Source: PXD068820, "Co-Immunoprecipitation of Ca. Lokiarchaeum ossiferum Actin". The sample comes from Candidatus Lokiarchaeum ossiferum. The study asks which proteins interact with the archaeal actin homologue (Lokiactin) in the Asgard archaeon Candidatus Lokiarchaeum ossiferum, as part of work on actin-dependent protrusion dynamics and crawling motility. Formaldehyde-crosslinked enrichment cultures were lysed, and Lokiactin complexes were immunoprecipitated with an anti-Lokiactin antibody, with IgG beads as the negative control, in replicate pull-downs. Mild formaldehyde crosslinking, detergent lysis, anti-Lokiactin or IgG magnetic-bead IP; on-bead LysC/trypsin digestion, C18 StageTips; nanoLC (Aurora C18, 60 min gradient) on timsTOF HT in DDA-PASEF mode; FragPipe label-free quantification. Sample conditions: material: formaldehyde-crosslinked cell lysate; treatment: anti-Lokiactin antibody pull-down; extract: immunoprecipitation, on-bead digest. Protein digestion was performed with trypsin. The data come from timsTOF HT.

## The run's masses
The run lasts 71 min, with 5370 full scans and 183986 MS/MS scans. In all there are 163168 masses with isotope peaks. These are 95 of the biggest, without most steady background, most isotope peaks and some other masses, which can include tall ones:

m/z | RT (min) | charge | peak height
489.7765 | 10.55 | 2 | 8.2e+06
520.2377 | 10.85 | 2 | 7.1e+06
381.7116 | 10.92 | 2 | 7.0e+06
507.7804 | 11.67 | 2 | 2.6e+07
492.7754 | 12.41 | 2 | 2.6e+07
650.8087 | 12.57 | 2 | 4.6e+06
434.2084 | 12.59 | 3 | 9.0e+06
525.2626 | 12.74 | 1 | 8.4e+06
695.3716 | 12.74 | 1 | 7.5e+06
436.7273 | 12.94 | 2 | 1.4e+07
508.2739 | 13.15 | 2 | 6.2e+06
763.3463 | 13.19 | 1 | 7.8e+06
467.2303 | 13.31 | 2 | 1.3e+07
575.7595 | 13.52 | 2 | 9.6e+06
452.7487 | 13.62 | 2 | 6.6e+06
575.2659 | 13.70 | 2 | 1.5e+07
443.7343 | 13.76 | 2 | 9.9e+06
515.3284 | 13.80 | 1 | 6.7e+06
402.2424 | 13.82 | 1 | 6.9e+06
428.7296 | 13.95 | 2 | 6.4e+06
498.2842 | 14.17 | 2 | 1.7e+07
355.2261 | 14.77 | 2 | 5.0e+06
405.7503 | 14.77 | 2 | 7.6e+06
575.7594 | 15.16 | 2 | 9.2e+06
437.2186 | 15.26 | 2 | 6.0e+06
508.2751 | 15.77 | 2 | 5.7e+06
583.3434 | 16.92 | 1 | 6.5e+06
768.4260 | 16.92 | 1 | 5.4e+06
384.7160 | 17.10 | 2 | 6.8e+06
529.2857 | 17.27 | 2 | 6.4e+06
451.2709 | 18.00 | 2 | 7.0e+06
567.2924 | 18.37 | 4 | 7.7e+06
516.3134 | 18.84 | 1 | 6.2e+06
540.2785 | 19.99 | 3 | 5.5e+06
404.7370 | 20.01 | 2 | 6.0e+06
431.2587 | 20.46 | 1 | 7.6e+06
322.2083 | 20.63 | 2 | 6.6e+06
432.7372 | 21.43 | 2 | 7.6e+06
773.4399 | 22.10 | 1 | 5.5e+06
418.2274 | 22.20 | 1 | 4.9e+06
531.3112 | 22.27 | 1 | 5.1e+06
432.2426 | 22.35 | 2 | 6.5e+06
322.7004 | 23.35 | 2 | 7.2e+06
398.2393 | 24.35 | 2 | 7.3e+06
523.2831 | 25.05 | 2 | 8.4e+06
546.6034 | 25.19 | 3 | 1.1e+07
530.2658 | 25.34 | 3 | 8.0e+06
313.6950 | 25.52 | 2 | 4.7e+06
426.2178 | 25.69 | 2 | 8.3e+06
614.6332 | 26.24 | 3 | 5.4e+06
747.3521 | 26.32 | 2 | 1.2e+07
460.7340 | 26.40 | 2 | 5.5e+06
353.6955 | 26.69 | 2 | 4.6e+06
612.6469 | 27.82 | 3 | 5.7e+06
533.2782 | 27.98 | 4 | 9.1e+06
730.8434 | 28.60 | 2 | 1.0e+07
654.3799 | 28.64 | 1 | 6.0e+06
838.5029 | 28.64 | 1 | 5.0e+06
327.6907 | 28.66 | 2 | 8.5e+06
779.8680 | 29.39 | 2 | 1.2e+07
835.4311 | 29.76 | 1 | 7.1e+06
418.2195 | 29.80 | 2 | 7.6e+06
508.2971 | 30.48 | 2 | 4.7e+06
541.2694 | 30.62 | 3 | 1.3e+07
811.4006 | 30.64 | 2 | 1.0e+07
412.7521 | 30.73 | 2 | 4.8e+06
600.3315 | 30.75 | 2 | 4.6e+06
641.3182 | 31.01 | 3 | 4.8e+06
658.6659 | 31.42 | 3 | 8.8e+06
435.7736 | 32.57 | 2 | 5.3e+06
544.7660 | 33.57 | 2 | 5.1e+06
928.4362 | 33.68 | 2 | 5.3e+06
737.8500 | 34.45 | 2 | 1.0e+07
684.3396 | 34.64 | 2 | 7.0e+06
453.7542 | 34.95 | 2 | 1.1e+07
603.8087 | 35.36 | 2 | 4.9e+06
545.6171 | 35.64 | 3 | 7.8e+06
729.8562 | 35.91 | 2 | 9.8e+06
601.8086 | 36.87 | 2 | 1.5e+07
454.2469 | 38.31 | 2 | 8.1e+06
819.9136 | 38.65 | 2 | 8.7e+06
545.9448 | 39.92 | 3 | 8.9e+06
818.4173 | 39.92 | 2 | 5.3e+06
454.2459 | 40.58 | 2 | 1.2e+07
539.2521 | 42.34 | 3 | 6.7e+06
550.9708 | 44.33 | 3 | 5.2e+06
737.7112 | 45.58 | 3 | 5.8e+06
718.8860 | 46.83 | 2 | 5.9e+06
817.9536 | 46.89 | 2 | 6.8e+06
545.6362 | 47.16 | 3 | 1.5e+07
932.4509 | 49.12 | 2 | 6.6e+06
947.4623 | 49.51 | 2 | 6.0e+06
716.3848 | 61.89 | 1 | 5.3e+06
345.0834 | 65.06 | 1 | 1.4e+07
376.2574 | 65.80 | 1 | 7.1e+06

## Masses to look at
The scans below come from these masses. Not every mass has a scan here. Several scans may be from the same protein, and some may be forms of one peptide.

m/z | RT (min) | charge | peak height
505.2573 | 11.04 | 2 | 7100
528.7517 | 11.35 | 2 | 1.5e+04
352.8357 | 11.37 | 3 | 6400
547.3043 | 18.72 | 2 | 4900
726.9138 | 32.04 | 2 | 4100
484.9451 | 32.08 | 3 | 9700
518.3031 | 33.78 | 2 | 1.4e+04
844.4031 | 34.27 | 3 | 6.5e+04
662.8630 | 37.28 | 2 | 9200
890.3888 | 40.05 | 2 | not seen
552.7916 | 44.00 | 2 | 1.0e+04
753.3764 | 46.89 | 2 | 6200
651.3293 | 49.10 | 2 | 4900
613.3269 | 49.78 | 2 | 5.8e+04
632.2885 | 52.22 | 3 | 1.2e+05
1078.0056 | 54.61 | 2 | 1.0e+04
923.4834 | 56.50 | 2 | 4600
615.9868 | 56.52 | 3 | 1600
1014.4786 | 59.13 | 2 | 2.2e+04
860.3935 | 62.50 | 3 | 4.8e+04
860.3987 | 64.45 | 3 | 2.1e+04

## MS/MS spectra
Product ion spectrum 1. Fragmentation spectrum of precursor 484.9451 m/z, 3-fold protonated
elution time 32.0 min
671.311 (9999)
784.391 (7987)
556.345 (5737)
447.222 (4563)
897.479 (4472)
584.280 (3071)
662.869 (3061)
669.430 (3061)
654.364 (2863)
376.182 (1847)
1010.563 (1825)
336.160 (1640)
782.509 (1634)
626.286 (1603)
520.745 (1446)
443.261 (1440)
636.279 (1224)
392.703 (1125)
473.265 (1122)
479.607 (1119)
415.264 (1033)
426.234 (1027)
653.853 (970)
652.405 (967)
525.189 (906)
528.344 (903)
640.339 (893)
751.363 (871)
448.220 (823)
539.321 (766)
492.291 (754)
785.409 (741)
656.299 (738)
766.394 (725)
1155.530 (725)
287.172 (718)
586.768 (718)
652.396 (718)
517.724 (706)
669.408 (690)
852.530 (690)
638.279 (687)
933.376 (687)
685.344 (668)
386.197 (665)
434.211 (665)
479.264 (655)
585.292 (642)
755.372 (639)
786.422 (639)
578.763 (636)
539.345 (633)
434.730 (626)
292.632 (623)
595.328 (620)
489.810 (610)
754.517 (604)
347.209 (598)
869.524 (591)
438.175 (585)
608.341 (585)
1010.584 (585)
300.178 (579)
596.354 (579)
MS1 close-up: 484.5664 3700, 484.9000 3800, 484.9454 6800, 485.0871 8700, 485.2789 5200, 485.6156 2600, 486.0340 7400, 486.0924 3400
Matched peaks: 376.182 = y4, 447.222 = y5 +A, 584.280 = y6 +H, 671.311 = y7 +S, 336.160 = y7++, 784.391 = y8 +L, 392.703 = y8++, 897.479 = y9 +L, 1010.563 = y10 +L, 662.869 = y14++, 443.261 = b5, 556.345 = b6 +L, 669.430 = b7 +L, 782.509 = b8 +L, 539.321 = b11++ +SHA, 596.354 = b13++ +GG, 653.853 = b14++ +D, 766.394 = y8-H2O, 426.234 = b5-NH3, 652.405 = b7-NH3, 852.530 = b9-NH3, 415.264 = a5, 754.517 = a8, 479.264 = p-NH3+++
First choice: KGGSLLLLSHAGGDK - almost certain, 99%
From: IFT52 GIFT domain-containing protein (NEF87_003477, A0ABY6HUI4)

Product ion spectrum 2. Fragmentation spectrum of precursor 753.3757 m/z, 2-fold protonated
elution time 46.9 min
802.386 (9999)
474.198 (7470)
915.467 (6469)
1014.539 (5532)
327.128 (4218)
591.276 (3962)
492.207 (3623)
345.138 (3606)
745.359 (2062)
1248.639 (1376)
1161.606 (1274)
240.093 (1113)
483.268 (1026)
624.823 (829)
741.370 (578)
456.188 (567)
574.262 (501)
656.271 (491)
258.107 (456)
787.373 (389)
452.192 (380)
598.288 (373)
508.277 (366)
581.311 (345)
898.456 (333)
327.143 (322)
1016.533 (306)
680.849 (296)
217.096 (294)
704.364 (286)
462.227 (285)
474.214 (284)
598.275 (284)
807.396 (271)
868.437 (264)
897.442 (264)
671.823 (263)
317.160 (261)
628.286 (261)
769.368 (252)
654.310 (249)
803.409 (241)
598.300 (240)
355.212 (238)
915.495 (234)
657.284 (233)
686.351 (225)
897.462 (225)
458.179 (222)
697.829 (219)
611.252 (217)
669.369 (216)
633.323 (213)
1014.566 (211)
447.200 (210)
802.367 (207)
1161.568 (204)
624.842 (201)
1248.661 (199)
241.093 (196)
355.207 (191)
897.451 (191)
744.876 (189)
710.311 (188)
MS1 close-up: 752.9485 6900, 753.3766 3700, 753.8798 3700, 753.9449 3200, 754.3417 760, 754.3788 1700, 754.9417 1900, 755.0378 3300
Matched peaks: 355.207 = y3 +AHK, 483.268 = y4 +Q, 598.300 = y5 +D, 745.359 = y6 +F, 802.386 = y7 +G, 915.467 = y8 +I, 1014.539 = y9 +V, 1161.606 = y10 +F, 581.311 = y10++, 1248.639 = y11 +S, 624.823 = y11++, 258.107 = b2 +[Acetyl]-SQ, 345.138 = b3 +S, 492.207 = b4 +F, 591.276 = b5 +V, 704.364 = b6 +I, 897.462 = y8-H2O, 898.456 = y8-NH3, 327.128 = b3-H2O, 474.198 = b4-H2O, 574.262 = b5-NH3, 686.351 = b6-H2O, 452.192 = DQAH internal
First choice: [Acetyl]-SQSFVIGFDQAHK - almost certain, 99%
From: IFT52 GIFT domain-containing protein (NEF87_003477, A0ABY6HUI4)

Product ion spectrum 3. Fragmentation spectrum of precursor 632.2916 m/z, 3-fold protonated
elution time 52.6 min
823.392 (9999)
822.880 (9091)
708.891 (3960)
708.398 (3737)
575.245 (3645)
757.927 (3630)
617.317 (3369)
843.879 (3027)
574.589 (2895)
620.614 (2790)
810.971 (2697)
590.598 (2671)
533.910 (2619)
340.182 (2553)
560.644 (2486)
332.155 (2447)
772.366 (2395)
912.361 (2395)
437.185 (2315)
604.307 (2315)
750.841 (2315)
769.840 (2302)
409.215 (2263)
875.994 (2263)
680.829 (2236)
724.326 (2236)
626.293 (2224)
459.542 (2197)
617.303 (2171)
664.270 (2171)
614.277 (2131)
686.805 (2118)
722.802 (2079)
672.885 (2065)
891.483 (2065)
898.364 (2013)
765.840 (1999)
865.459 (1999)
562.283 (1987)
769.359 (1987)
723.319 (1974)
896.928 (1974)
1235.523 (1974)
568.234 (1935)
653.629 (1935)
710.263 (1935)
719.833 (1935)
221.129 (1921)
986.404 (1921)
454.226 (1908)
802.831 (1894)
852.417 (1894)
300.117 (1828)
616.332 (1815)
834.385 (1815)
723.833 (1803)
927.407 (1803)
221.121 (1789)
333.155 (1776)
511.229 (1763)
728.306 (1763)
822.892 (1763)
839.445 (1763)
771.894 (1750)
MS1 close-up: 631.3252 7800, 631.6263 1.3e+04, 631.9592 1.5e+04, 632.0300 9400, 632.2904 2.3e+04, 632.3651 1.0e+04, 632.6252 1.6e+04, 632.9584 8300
Matched peaks: -
First choice: no confident match

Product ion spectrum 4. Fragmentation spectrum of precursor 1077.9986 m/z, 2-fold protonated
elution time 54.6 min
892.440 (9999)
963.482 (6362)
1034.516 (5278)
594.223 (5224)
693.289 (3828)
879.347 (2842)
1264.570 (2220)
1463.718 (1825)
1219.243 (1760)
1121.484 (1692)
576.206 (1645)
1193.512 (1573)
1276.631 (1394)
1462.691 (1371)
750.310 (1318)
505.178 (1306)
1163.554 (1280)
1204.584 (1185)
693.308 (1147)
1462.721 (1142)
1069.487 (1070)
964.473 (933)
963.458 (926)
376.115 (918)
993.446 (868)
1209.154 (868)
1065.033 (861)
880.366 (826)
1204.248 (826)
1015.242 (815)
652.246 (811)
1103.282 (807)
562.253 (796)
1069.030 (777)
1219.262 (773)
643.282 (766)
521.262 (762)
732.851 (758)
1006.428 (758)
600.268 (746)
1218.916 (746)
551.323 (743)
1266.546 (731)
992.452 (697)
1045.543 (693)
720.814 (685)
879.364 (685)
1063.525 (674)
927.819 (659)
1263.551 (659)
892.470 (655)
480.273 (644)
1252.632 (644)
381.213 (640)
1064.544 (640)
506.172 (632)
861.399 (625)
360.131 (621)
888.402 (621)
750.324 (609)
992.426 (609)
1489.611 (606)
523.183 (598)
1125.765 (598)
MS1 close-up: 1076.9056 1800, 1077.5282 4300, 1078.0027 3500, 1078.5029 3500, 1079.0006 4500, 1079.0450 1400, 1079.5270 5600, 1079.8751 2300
Matched peaks: 381.213 = y3 +AYK, 480.273 = y4 +V, 551.323 = y5 +A, 892.440 = y8 +PED, 963.482 = y9 +A, 1034.516 = y10 +A, 1163.554 = y11 +E, 1276.631 = y12 +L, 1462.721 = y14 +GE, 376.115 = b3 +EMD, 523.183 = b4 +F, 594.223 = b5 +A, 693.289 = b6 +V, 750.310 = b7 +G, 879.347 = b8 +E, 992.452 = b9 +L, 1121.484 = b10 +E, 1263.551 = b12 +AA, 505.178 = b4-H2O, 576.206 = b5-H2O, 1069.487 = p-NH3++, 1463.718 = y14 M+1
First choice: EMDFAVGELEAAPEDAVAYK - almost certain, 99%
From: Prefoldin subunit beta (pfdB, A0ABY6HU41)

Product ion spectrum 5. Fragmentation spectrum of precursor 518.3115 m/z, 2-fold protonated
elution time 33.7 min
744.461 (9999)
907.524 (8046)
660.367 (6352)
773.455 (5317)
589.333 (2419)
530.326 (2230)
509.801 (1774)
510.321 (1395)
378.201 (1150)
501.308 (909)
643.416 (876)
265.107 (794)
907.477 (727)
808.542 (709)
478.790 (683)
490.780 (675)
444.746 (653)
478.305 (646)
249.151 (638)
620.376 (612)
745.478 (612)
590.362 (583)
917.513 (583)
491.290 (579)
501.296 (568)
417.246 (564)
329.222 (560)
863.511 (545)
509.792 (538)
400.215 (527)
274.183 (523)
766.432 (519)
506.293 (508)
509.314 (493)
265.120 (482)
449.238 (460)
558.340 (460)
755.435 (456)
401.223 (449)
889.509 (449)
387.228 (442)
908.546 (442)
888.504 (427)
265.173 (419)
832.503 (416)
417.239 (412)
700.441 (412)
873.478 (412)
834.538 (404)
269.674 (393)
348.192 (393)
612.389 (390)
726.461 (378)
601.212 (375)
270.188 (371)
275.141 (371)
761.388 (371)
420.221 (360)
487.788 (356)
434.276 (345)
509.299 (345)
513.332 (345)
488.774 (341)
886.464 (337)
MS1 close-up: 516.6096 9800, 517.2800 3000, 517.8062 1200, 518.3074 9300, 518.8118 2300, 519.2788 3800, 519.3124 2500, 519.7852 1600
Matched peaks: 417.246 = y3 +LER, 530.326 = y4 +L, 643.416 = y5 +I, 744.461 = y6 +T, 907.524 = y7 +Y, 506.293 = b4, 400.215 = y3-NH3, 726.461 = y6-H2O, 889.509 = y7-H2O, 275.141 = b2-NH3, 478.305 = a4, 509.314 = p-H2O++, 509.801 = p-NH3++, 378.201 = YTI internal
First choice: KYTILLER - highly likely, 85%; something unlisted - less likely, 15%
From: HTH arsR-type domain-containing protein (NEF87_001636, A0ABY6HPJ2)

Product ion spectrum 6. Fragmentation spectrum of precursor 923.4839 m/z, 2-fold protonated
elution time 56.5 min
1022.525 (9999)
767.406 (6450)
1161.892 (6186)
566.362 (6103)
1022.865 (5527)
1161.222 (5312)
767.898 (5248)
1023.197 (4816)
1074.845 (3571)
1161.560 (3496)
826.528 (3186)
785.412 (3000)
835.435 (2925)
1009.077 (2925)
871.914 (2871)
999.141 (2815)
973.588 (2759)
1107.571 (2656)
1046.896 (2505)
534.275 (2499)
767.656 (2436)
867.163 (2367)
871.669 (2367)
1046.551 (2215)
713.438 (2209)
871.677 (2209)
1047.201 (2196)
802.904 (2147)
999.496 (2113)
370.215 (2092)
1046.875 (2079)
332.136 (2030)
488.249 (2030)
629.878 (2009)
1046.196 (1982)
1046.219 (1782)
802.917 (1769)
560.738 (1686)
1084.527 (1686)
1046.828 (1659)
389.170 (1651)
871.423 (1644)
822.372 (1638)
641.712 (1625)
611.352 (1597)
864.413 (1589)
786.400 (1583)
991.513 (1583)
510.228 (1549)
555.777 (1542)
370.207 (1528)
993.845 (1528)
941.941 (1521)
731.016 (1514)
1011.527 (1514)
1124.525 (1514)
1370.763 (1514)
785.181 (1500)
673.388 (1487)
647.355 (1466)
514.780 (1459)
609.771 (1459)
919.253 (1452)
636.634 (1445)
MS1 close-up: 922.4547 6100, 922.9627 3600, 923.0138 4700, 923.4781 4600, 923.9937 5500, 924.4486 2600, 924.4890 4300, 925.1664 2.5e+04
Matched peaks: 534.275 = y4, 647.355 = y5 +I, 1107.571 = y9, 802.904 = y13++, 370.207 = b3 +LQQ, 611.352 = b5 +LQ
First choice: LQQLQQSLEMIMQQK - highly likely, 90%
From: Prefoldin subunit beta (pfdB, A0ABY6HU41)

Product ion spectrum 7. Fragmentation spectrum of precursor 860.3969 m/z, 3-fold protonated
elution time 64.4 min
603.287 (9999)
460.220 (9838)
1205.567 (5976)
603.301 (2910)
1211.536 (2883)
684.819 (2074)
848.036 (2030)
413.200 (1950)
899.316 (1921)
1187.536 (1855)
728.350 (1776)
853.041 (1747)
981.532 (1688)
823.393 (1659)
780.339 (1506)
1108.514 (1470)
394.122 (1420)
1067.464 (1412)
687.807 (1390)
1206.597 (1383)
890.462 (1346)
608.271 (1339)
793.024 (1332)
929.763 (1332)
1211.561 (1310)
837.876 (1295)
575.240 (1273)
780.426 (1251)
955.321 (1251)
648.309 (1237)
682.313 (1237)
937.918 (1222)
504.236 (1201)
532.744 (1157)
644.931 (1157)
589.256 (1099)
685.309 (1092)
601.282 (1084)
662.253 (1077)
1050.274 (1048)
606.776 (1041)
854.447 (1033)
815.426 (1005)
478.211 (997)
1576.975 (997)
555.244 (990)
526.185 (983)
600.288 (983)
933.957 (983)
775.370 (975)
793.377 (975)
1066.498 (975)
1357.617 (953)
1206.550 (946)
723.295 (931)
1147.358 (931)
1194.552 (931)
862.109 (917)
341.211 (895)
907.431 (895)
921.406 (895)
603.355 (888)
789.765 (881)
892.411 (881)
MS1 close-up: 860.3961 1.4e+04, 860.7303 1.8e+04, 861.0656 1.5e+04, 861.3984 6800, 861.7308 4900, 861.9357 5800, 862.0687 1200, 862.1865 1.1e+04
Matched peaks: -
First choice: C[Carbamidomethyl]EM[Oxidation]GGYQNDC[Carbamidomethyl]GWVAIYNRLKK at M+1 - about even, 55%; SGLFSSMLLHTSIDFVWAM[Oxidation]C[Carbamidomethyl]FGG - less likely, 10%; something unlisted - less likely, 35%

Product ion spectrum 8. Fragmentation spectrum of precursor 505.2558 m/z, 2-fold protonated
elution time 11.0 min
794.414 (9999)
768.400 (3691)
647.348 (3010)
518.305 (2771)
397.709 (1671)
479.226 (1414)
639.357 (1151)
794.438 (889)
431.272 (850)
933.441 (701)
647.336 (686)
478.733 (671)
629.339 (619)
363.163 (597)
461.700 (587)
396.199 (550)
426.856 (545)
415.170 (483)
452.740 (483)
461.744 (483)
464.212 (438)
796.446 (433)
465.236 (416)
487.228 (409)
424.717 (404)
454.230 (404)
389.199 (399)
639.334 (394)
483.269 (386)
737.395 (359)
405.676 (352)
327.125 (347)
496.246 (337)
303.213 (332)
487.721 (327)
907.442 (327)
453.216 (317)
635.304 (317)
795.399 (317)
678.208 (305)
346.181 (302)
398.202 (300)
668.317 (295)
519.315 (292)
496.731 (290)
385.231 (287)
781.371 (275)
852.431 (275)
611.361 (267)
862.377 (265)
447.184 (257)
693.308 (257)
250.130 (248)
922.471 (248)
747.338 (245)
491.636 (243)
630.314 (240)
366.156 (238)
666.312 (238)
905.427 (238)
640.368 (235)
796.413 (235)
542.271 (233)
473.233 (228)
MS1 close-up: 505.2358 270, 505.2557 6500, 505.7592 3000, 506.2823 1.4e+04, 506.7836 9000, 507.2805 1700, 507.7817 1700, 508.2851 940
Matched peaks: 303.213 = y2 +RK, 431.272 = y3 +Q, 518.305 = y4 +S, 647.348 = y5 +E, 794.414 = y6 +F, 397.709 = y6++, 922.471 = y7 +Q, 461.744 = y7++, 363.163 = b3 +SQF, 629.339 = y5-H2O, 630.314 = y5-NH3, 389.199 = y6-NH3++, 452.740 = y7-H2O++, 496.246 = p-H2O++
First choice: SQFESQRK - almost certain, 99%
From: Prefoldin subunit beta (pfdB, A0ABY6HU41)

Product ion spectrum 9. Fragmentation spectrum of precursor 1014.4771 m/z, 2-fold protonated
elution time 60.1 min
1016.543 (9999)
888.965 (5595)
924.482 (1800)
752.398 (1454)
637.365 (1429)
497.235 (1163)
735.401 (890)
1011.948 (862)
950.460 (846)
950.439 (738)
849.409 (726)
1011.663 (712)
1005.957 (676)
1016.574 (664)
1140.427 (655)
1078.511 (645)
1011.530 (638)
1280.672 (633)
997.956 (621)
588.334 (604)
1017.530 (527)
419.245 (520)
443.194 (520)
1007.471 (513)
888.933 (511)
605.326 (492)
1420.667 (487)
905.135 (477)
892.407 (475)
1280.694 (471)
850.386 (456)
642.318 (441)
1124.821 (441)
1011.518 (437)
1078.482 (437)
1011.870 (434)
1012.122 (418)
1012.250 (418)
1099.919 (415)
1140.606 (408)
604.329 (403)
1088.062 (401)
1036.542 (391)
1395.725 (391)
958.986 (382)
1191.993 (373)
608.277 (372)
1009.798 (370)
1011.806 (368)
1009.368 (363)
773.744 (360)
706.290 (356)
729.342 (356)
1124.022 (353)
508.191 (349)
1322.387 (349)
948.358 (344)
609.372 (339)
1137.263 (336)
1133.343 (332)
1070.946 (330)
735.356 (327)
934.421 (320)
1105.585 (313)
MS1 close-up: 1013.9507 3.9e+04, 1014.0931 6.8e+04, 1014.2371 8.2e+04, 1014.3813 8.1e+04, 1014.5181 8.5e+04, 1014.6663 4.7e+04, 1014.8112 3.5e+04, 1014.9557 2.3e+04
Matched peaks: 419.245 = y3 +LMR, 604.329 = y5 +AN, 735.356 = y6 +M, 849.409 = y7 +N, 950.460 = y8 +T, 1078.511 = y9 +Q, 1420.667 = y12 +DNL, 892.407 = y15++ +SEF, 608.277 = b5, 950.439 = b8 +DNL, 1078.482 = b9 +Q, 443.194 = b4-H2O, 1005.957 = p-NH3++
First choice: MLSEFDNLQTNMANLMR - highly likely, 90%
From: IFT52 GIFT domain-containing protein (NEF87_003477, A0ABY6HUI4)

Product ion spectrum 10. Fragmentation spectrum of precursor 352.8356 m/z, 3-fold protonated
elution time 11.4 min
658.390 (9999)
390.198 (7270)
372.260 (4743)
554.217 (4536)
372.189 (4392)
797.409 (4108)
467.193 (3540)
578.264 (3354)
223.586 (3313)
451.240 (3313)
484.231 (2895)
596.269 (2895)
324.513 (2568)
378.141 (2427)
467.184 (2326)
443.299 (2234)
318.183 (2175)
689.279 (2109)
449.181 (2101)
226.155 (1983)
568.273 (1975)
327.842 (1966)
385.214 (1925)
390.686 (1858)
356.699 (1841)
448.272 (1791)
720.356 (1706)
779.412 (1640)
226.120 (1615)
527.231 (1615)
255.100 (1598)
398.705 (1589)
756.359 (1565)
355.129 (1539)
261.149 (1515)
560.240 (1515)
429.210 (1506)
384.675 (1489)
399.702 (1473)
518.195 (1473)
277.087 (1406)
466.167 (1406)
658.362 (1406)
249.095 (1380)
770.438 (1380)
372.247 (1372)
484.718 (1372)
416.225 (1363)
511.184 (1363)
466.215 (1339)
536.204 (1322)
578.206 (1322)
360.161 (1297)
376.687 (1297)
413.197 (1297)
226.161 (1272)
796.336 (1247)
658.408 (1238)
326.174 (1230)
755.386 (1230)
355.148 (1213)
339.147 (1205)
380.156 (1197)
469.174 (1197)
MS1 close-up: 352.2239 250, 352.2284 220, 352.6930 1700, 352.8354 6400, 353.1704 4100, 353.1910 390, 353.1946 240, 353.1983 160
Matched peaks: 390.198 = y3 +ENK, 467.193 = b4, 554.217 = b5 +S, 796.336 = b7 +LE, 372.189 = y3-H2O, 484.231 = y8-H2O++, 484.718 = y8-NH3++, 449.181 = b4-H2O, 536.204 = b5-H2O
First choice: AEHESLENK - highly likely, 85%; something unlisted - less likely, 15%
From: IFT52 GIFT domain-containing protein (NEF87_003477, A0ABY6HUI4)

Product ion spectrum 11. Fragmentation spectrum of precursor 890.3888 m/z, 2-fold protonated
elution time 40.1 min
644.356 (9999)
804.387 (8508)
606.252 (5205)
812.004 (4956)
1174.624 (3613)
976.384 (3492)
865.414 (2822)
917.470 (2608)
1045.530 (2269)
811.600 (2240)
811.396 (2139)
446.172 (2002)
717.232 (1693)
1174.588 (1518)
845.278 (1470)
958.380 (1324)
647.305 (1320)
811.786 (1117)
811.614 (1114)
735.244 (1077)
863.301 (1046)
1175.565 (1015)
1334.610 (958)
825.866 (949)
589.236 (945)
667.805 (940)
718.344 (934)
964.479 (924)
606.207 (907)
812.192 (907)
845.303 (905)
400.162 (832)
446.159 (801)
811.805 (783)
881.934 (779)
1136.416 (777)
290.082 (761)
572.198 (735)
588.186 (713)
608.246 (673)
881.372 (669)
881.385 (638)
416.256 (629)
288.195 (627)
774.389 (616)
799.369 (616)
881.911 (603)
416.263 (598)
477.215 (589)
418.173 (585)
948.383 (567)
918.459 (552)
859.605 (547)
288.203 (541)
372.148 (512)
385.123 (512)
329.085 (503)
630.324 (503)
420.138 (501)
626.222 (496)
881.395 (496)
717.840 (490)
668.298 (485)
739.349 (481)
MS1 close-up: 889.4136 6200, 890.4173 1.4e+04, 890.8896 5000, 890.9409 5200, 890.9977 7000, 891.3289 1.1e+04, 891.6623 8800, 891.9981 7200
Matched peaks: 288.203 = y2 +IR, 416.263 = y3 +Q, 644.356 = y5 +PM, 804.387 = y6 +C[Carbamidomethyl], 917.470 = y7 +I, 1045.530 = y8 +Q, 1174.588 = y9 +E, 1334.610 = y10 +C[Carbamidomethyl], 667.805 = y10++, 825.866 = y13++ +C[Carbamidomethyl]GV, 290.082 = b2 +EC[Carbamidomethyl], 446.172 = b4 +GV, 606.207 = b5 +C[Carbamidomethyl], 735.244 = b6 +E, 863.301 = b7 +Q, 976.384 = b8 +I, 1136.416 = b9 +C[Carbamidomethyl], 588.186 = b5-H2O, 717.232 = b6-H2O, 845.303 = b7-H2O, 958.380 = b8-H2O, 418.173 = a4, 881.385 = p-H2O++
First choice: EC[Carbamidomethyl]GVC[Carbamidomethyl]EQIC[Carbamidomethyl]PMQIR - almost certain, 99%
From: 4Fe-4S ferredoxin-type domain-containing protein (NEF87_003656, A0ABY6HXS6)
Apparently also in the isolation window: YANQEPIVFANASAER/2 at m/z 890.44, with 606.252 = b5, 718.344 = y7, 865.414 = y8, 1174.624 = y11

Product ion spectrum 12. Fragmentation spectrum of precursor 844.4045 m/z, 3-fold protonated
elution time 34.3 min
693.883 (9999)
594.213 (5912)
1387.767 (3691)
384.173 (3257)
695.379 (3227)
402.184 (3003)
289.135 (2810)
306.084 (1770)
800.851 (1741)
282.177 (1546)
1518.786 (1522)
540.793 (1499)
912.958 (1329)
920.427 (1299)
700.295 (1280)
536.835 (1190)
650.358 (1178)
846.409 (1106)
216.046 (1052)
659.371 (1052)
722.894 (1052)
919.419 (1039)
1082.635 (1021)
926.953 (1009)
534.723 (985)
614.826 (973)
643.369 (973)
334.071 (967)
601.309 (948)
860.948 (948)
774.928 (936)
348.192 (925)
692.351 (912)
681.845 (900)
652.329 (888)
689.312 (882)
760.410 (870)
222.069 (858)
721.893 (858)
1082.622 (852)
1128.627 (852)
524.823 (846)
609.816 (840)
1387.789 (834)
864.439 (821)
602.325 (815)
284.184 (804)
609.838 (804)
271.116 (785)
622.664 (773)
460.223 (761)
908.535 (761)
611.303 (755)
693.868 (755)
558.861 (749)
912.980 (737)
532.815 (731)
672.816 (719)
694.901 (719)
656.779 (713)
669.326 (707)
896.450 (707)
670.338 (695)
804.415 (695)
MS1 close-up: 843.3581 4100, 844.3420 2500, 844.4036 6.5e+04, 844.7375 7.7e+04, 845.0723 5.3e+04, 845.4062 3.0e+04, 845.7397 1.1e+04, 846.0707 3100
Matched peaks: -
First choice: not identified

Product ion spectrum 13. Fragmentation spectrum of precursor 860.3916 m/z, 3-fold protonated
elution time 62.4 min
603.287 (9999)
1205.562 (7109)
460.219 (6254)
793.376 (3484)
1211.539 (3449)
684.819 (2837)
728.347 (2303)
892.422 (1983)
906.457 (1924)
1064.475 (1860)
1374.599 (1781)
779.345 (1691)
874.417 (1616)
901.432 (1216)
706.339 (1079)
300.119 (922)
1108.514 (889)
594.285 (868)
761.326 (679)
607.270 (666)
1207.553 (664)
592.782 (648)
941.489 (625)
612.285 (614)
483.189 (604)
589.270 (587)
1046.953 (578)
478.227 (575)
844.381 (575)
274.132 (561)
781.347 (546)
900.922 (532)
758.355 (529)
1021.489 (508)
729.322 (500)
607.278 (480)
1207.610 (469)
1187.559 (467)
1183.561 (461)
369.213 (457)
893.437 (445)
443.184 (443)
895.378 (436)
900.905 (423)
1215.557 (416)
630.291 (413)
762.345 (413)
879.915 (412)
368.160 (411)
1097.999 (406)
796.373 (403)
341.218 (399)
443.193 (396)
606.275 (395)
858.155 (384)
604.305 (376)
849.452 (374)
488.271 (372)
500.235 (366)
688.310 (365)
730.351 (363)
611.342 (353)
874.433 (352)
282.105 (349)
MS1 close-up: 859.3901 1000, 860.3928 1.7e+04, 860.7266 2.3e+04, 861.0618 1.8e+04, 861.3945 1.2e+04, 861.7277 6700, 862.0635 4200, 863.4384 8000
Matched peaks: 604.305 = y6, 684.819 = y13++, 758.355 = y14++ +F, 1108.514 = y21++, 607.270 = b5, 706.339 = b6 +V, 1064.475 = b10, 1211.539 = b11 +F, 589.270 = b5-H2O
First choice: IFCGWVCPTGFM[Oxidation]QDLFGGLGGDSR - less likely, 30%; something unlisted - more likely than not, 70%
From: 4Fe-4S ferredoxin-type domain-containing protein (NEF87_003656, A0ABY6HXS6), if the peptide is right

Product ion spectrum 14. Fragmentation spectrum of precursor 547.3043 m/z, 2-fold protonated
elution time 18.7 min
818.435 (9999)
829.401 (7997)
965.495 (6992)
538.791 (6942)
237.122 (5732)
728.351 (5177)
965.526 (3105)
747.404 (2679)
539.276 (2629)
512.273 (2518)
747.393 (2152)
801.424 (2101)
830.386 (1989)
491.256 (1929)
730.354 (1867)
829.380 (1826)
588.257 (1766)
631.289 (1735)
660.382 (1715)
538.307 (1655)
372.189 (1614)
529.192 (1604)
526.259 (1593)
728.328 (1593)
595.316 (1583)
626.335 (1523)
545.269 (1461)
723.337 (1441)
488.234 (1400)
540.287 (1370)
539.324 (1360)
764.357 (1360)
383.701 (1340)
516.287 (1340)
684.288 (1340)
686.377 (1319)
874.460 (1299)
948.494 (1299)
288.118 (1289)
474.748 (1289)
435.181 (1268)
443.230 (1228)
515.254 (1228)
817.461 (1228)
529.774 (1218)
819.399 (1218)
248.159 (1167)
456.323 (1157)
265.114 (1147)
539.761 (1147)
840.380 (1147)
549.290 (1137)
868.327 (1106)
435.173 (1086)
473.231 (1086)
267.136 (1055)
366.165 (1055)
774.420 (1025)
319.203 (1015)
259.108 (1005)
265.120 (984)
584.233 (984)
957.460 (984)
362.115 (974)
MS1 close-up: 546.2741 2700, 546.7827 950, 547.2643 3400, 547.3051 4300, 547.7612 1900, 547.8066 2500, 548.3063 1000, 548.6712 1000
Matched peaks: 747.404 = y7, 818.435 = y8 +A, 965.495 = y9 +F, 491.256 = b5, 948.494 = y9-NH3, 474.748 = y9-NH3++, 801.424 = b8-H2O, 538.307 = p-H2O++, 538.791 = p-NH3++, 372.189 = SGNL internal
First choice: KFASGNLTQK - highly likely, 90%
From: IFT52 GIFT domain-containing protein (NEF87_003477, A0ABY6HUI4)

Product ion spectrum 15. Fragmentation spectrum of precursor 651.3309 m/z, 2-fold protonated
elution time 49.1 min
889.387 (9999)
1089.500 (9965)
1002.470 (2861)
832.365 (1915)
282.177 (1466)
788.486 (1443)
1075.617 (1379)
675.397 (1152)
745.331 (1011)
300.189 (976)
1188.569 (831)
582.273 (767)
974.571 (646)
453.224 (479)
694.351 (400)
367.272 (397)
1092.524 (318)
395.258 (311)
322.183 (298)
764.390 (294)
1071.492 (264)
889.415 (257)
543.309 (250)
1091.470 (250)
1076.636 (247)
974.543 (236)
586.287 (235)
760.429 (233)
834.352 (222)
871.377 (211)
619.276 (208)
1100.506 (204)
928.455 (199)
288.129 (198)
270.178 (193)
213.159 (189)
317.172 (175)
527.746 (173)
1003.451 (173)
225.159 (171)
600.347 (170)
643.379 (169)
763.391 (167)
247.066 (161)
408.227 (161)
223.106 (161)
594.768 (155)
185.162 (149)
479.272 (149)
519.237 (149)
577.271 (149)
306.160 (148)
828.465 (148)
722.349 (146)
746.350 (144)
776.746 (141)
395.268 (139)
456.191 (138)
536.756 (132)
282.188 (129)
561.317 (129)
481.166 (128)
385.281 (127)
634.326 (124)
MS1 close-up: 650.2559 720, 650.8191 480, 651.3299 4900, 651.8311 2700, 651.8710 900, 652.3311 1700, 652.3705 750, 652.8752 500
Matched peaks: 322.183 = y2 +FR, 453.224 = y3 +M, 582.273 = y4 +E, 745.331 = y5 +Y, 832.365 = y6 +S, 889.387 = y7 +G, 1002.470 = y8 +I, 1089.500 = y9 +S, 1188.569 = y10 +V, 213.159 = b2 +IV, 300.189 = b3 +S, 871.377 = y7-H2O, 1071.492 = y9-H2O, 282.177 = b3-H2O, 395.268 = b4-H2O, 185.162 = a2
First choice: IVSIGSYEMFR - almost certain, 99%
From: IFT52 GIFT domain-containing protein (NEF87_003477, A0ABY6HUI4)

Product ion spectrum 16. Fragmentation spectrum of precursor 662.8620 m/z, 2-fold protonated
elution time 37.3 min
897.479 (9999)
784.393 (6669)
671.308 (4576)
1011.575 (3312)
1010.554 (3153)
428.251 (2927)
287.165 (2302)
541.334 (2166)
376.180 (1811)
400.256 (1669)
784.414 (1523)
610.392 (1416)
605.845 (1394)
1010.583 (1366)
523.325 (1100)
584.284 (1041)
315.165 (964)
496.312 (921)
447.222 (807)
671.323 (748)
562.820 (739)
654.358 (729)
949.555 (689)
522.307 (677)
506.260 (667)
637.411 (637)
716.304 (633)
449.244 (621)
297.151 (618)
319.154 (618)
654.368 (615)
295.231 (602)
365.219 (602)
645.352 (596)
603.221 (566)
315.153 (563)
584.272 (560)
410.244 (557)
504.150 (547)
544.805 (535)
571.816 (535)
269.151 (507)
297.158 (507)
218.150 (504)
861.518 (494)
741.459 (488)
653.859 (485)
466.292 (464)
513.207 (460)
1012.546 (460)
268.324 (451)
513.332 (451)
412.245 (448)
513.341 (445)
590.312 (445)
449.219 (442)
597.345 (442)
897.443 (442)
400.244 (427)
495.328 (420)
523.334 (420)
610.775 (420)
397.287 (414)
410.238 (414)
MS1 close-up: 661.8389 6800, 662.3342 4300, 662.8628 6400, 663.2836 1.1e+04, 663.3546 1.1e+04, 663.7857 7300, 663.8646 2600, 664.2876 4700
Compared with scan 1, this peptide measures about 128.10 Da lighter. The peaks in common include that scan's y4, y5, y6, y7, y8, y9 and y10. Moved by the same mass: scan 1's b5 to 315.165 (b4 here), b6 to 428.251 (b5 here), b7 to 541.334 (b6 here).
Matched peaks: 376.180 = y4, 447.222 = y5 +A, 584.284 = y6 +H, 671.308 = y7 +S, 784.393 = y8 +L, 897.479 = y9 +L, 449.244 = y9++, 1010.554 = y10 +L, 605.845 = y12++ +SL, 315.165 = b4, 428.251 = b5 +L, 541.334 = b6 +L, 741.459 = b8 +LS, 949.555 = b10 +HA, 297.158 = b4-H2O, 410.238 = b5-H2O, 523.325 = b6-H2O, 400.256 = a5, 513.341 = a6, 653.859 = p-H2O++, 654.358 = p-NH3++
First choice: GGSLLLLSHAGGDK - almost certain, 99%
From: IFT52 GIFT domain-containing protein (NEF87_003477, A0ABY6HUI4)

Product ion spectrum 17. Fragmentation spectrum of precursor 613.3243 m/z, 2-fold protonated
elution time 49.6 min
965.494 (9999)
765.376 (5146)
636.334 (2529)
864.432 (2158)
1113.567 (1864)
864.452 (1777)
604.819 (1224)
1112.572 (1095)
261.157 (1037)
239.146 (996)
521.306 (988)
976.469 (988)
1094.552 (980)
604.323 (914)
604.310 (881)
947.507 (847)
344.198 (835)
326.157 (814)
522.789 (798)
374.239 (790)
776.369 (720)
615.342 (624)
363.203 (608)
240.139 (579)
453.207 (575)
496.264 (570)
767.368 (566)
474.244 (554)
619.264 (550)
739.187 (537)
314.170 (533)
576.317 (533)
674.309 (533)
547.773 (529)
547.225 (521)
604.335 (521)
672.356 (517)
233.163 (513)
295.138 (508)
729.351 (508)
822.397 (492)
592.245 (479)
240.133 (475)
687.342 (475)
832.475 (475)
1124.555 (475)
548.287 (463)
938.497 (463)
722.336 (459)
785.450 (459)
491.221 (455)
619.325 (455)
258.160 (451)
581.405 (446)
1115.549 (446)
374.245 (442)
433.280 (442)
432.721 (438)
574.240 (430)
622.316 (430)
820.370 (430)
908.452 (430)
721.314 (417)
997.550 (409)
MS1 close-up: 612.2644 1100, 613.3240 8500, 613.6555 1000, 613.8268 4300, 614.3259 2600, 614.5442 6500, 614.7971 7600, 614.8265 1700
Matched peaks: 374.239 = y3 +VQK, 521.306 = y4 +F, 636.334 = y5 +D, 765.376 = y6 +E, 864.452 = y7 +V, 432.721 = y7++, 965.494 = y8 +T, 1112.572 = y9 +F, 261.157 = b2 +IF, 474.244 = y8-H2O++, 1094.552 = y9-H2O, 547.773 = y9-H2O++, 344.198 = b3-H2O, 687.342 = b6-H2O, 233.163 = a2, 604.323 = p-H2O++, 604.819 = p-NH3++
First choice: IFTVEDFVQK - almost certain, 99%
From: DUF4332 domain-containing protein (NEF87_002450, A0ABY6HRN1)

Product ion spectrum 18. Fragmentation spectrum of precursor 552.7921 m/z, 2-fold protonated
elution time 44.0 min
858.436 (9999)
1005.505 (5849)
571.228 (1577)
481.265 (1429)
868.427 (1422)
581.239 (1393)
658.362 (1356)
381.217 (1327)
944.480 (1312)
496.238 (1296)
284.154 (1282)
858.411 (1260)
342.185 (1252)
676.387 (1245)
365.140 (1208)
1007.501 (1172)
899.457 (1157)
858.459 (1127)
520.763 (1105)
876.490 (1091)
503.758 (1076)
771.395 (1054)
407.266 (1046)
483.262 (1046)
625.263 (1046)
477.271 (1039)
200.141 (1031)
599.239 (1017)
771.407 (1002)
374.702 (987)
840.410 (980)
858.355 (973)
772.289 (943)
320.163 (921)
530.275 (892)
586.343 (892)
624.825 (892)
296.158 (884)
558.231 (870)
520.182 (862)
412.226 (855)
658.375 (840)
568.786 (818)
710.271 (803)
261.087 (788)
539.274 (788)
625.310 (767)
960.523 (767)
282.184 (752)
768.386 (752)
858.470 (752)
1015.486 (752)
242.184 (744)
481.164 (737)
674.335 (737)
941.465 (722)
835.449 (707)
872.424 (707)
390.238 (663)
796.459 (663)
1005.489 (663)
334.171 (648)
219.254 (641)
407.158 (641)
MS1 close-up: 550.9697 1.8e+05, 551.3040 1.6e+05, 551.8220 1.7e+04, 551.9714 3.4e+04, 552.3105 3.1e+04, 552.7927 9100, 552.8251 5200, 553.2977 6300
Matched peaks: 407.266 = y3 +FLK, 771.407 = y6 +NYS, 858.436 = y7 +S, 1005.505 = y8 +F, 334.171 = b3 +VFS, 390.238 = y3-NH3, 477.271 = y4-NH3
First choice: VFSNYSFLK - highly likely, 95%
From: 4Fe-4S ferredoxin-type domain-containing protein (NEF87_003656, A0ABY6HXS6)

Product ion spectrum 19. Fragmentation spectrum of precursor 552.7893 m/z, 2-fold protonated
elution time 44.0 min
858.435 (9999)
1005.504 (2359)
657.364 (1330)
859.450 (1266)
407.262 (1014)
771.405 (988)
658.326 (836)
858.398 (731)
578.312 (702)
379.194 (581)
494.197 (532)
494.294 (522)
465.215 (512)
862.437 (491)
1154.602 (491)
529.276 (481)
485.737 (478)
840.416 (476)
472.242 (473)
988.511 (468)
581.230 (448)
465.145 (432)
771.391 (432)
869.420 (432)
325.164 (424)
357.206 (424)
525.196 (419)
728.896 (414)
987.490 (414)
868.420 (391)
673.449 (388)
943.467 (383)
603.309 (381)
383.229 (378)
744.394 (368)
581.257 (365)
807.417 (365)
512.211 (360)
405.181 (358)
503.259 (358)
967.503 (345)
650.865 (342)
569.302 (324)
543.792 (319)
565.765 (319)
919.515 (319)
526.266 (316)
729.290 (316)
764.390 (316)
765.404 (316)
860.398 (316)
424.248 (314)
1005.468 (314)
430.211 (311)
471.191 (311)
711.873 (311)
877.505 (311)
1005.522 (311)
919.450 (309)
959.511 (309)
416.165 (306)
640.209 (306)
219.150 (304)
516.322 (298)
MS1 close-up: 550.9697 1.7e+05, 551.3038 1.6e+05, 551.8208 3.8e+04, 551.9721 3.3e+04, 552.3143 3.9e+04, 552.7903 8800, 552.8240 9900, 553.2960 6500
Same precursor as scan 18 and at about the same time. The peaks in common include that scan's y3, y6, y7 and y8.
Matched peaks: 407.262 = y3 +FLK, 494.294 = y4 +S, 657.364 = y5 +Y, 771.405 = y6 +N, 858.435 = y7 +S, 1005.504 = y8 +F, 503.259 = y8++, 840.416 = y7-H2O, 987.490 = y8-H2O, 430.211 = b4-H2O, 219.150 = a2, 543.792 = p-H2O++, 512.211 = FSNY internal
First choice: VFSNYSFLK - almost certain, 99%
From: 4Fe-4S ferredoxin-type domain-containing protein (NEF87_003656, A0ABY6HXS6)

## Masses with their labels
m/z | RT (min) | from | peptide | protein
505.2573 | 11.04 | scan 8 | SQFESQRK | pfdB
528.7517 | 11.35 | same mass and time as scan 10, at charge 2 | AEHESLENK | IFT52 GIFT domain-containing protein (A0ABY6HUI4)
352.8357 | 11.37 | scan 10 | AEHESLENK | IFT52 GIFT domain-containing protein (A0ABY6HUI4)
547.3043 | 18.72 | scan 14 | KFASGNLTQK | IFT52 GIFT domain-containing protein (A0ABY6HUI4)
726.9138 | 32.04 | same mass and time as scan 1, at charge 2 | KGGSLLLLSHAGGDK | IFT52 GIFT domain-containing protein (A0ABY6HUI4)
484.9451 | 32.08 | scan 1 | KGGSLLLLSHAGGDK | IFT52 GIFT domain-containing protein (A0ABY6HUI4)
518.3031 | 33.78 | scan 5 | KYTILLER | HTH arsR-type domain-containing protein (A0ABY6HPJ2)
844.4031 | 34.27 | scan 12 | not assigned | -
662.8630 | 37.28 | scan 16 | GGSLLLLSHAGGDK | IFT52 GIFT domain-containing protein (A0ABY6HUI4)
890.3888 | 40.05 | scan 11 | EC[Carbamidomethyl]GVC[Carbamidomethyl]EQIC[Carbamidomethyl]PMQIR | 4Fe-4S ferredoxin-type domain-containing protein (A0ABY6HXS6)
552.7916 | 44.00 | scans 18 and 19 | VFSNYSFLK | 4Fe-4S ferredoxin-type domain-containing protein (A0ABY6HXS6)
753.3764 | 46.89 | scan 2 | [Acetyl]-SQSFVIGFDQAHK | IFT52 GIFT domain-containing protein (A0ABY6HUI4)
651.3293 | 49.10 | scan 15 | IVSIGSYEMFR | IFT52 GIFT domain-containing protein (A0ABY6HUI4)
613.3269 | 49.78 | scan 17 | IFTVEDFVQK | DUF4332 domain-containing protein (A0ABY6HRN1)
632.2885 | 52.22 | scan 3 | not assigned | -
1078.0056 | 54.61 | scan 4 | EMDFAVGELEAAPEDAVAYK | pfdB
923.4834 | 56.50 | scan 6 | LQQLQQSLEMIMQQK | pfdB
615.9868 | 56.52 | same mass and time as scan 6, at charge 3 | LQQLQQSLEMIMQQK | pfdB
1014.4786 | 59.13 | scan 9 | MLSEFDNLQTNMANLMR | IFT52 GIFT domain-containing protein (A0ABY6HUI4)
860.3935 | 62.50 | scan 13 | IFCGWVCPTGFM[Oxidation]QDLFGGLGGDSR (only a guess) | 4Fe-4S ferredoxin-type domain-containing protein (A0ABY6HXS6), if the peptide is right
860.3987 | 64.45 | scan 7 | C[Carbamidomethyl]EM[Oxidation]GGYQNDC[Carbamidomethyl]GWVAIYNRLKK at M+1 (uncertain) | -

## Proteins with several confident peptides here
- Scans 1, 2, 9, 10, 14, 15 and 16: 7 peptides of IFT52 GIFT domain-containing protein (NEF87_003477, A0ABY6HUI4). These scans cover residues 2-14, 80-94, 190-200, 297-313, 437-445 and 459-468 of its 497 residues.
- Scans 4, 6 and 8: 3 peptides of Prefoldin subunit beta (pfdB, A0ABY6HU41). These scans cover residues 18-32, 41-60 and 101-108 of its 120 residues.
- Scans 11, 18 and 19: 2 peptides of 4Fe-4S ferredoxin-type domain-containing protein (NEF87_003656, A0ABY6HXS6). These scans cover residues 247-255 and 268-281 of its 318 residues. Scan 13 may belong here too.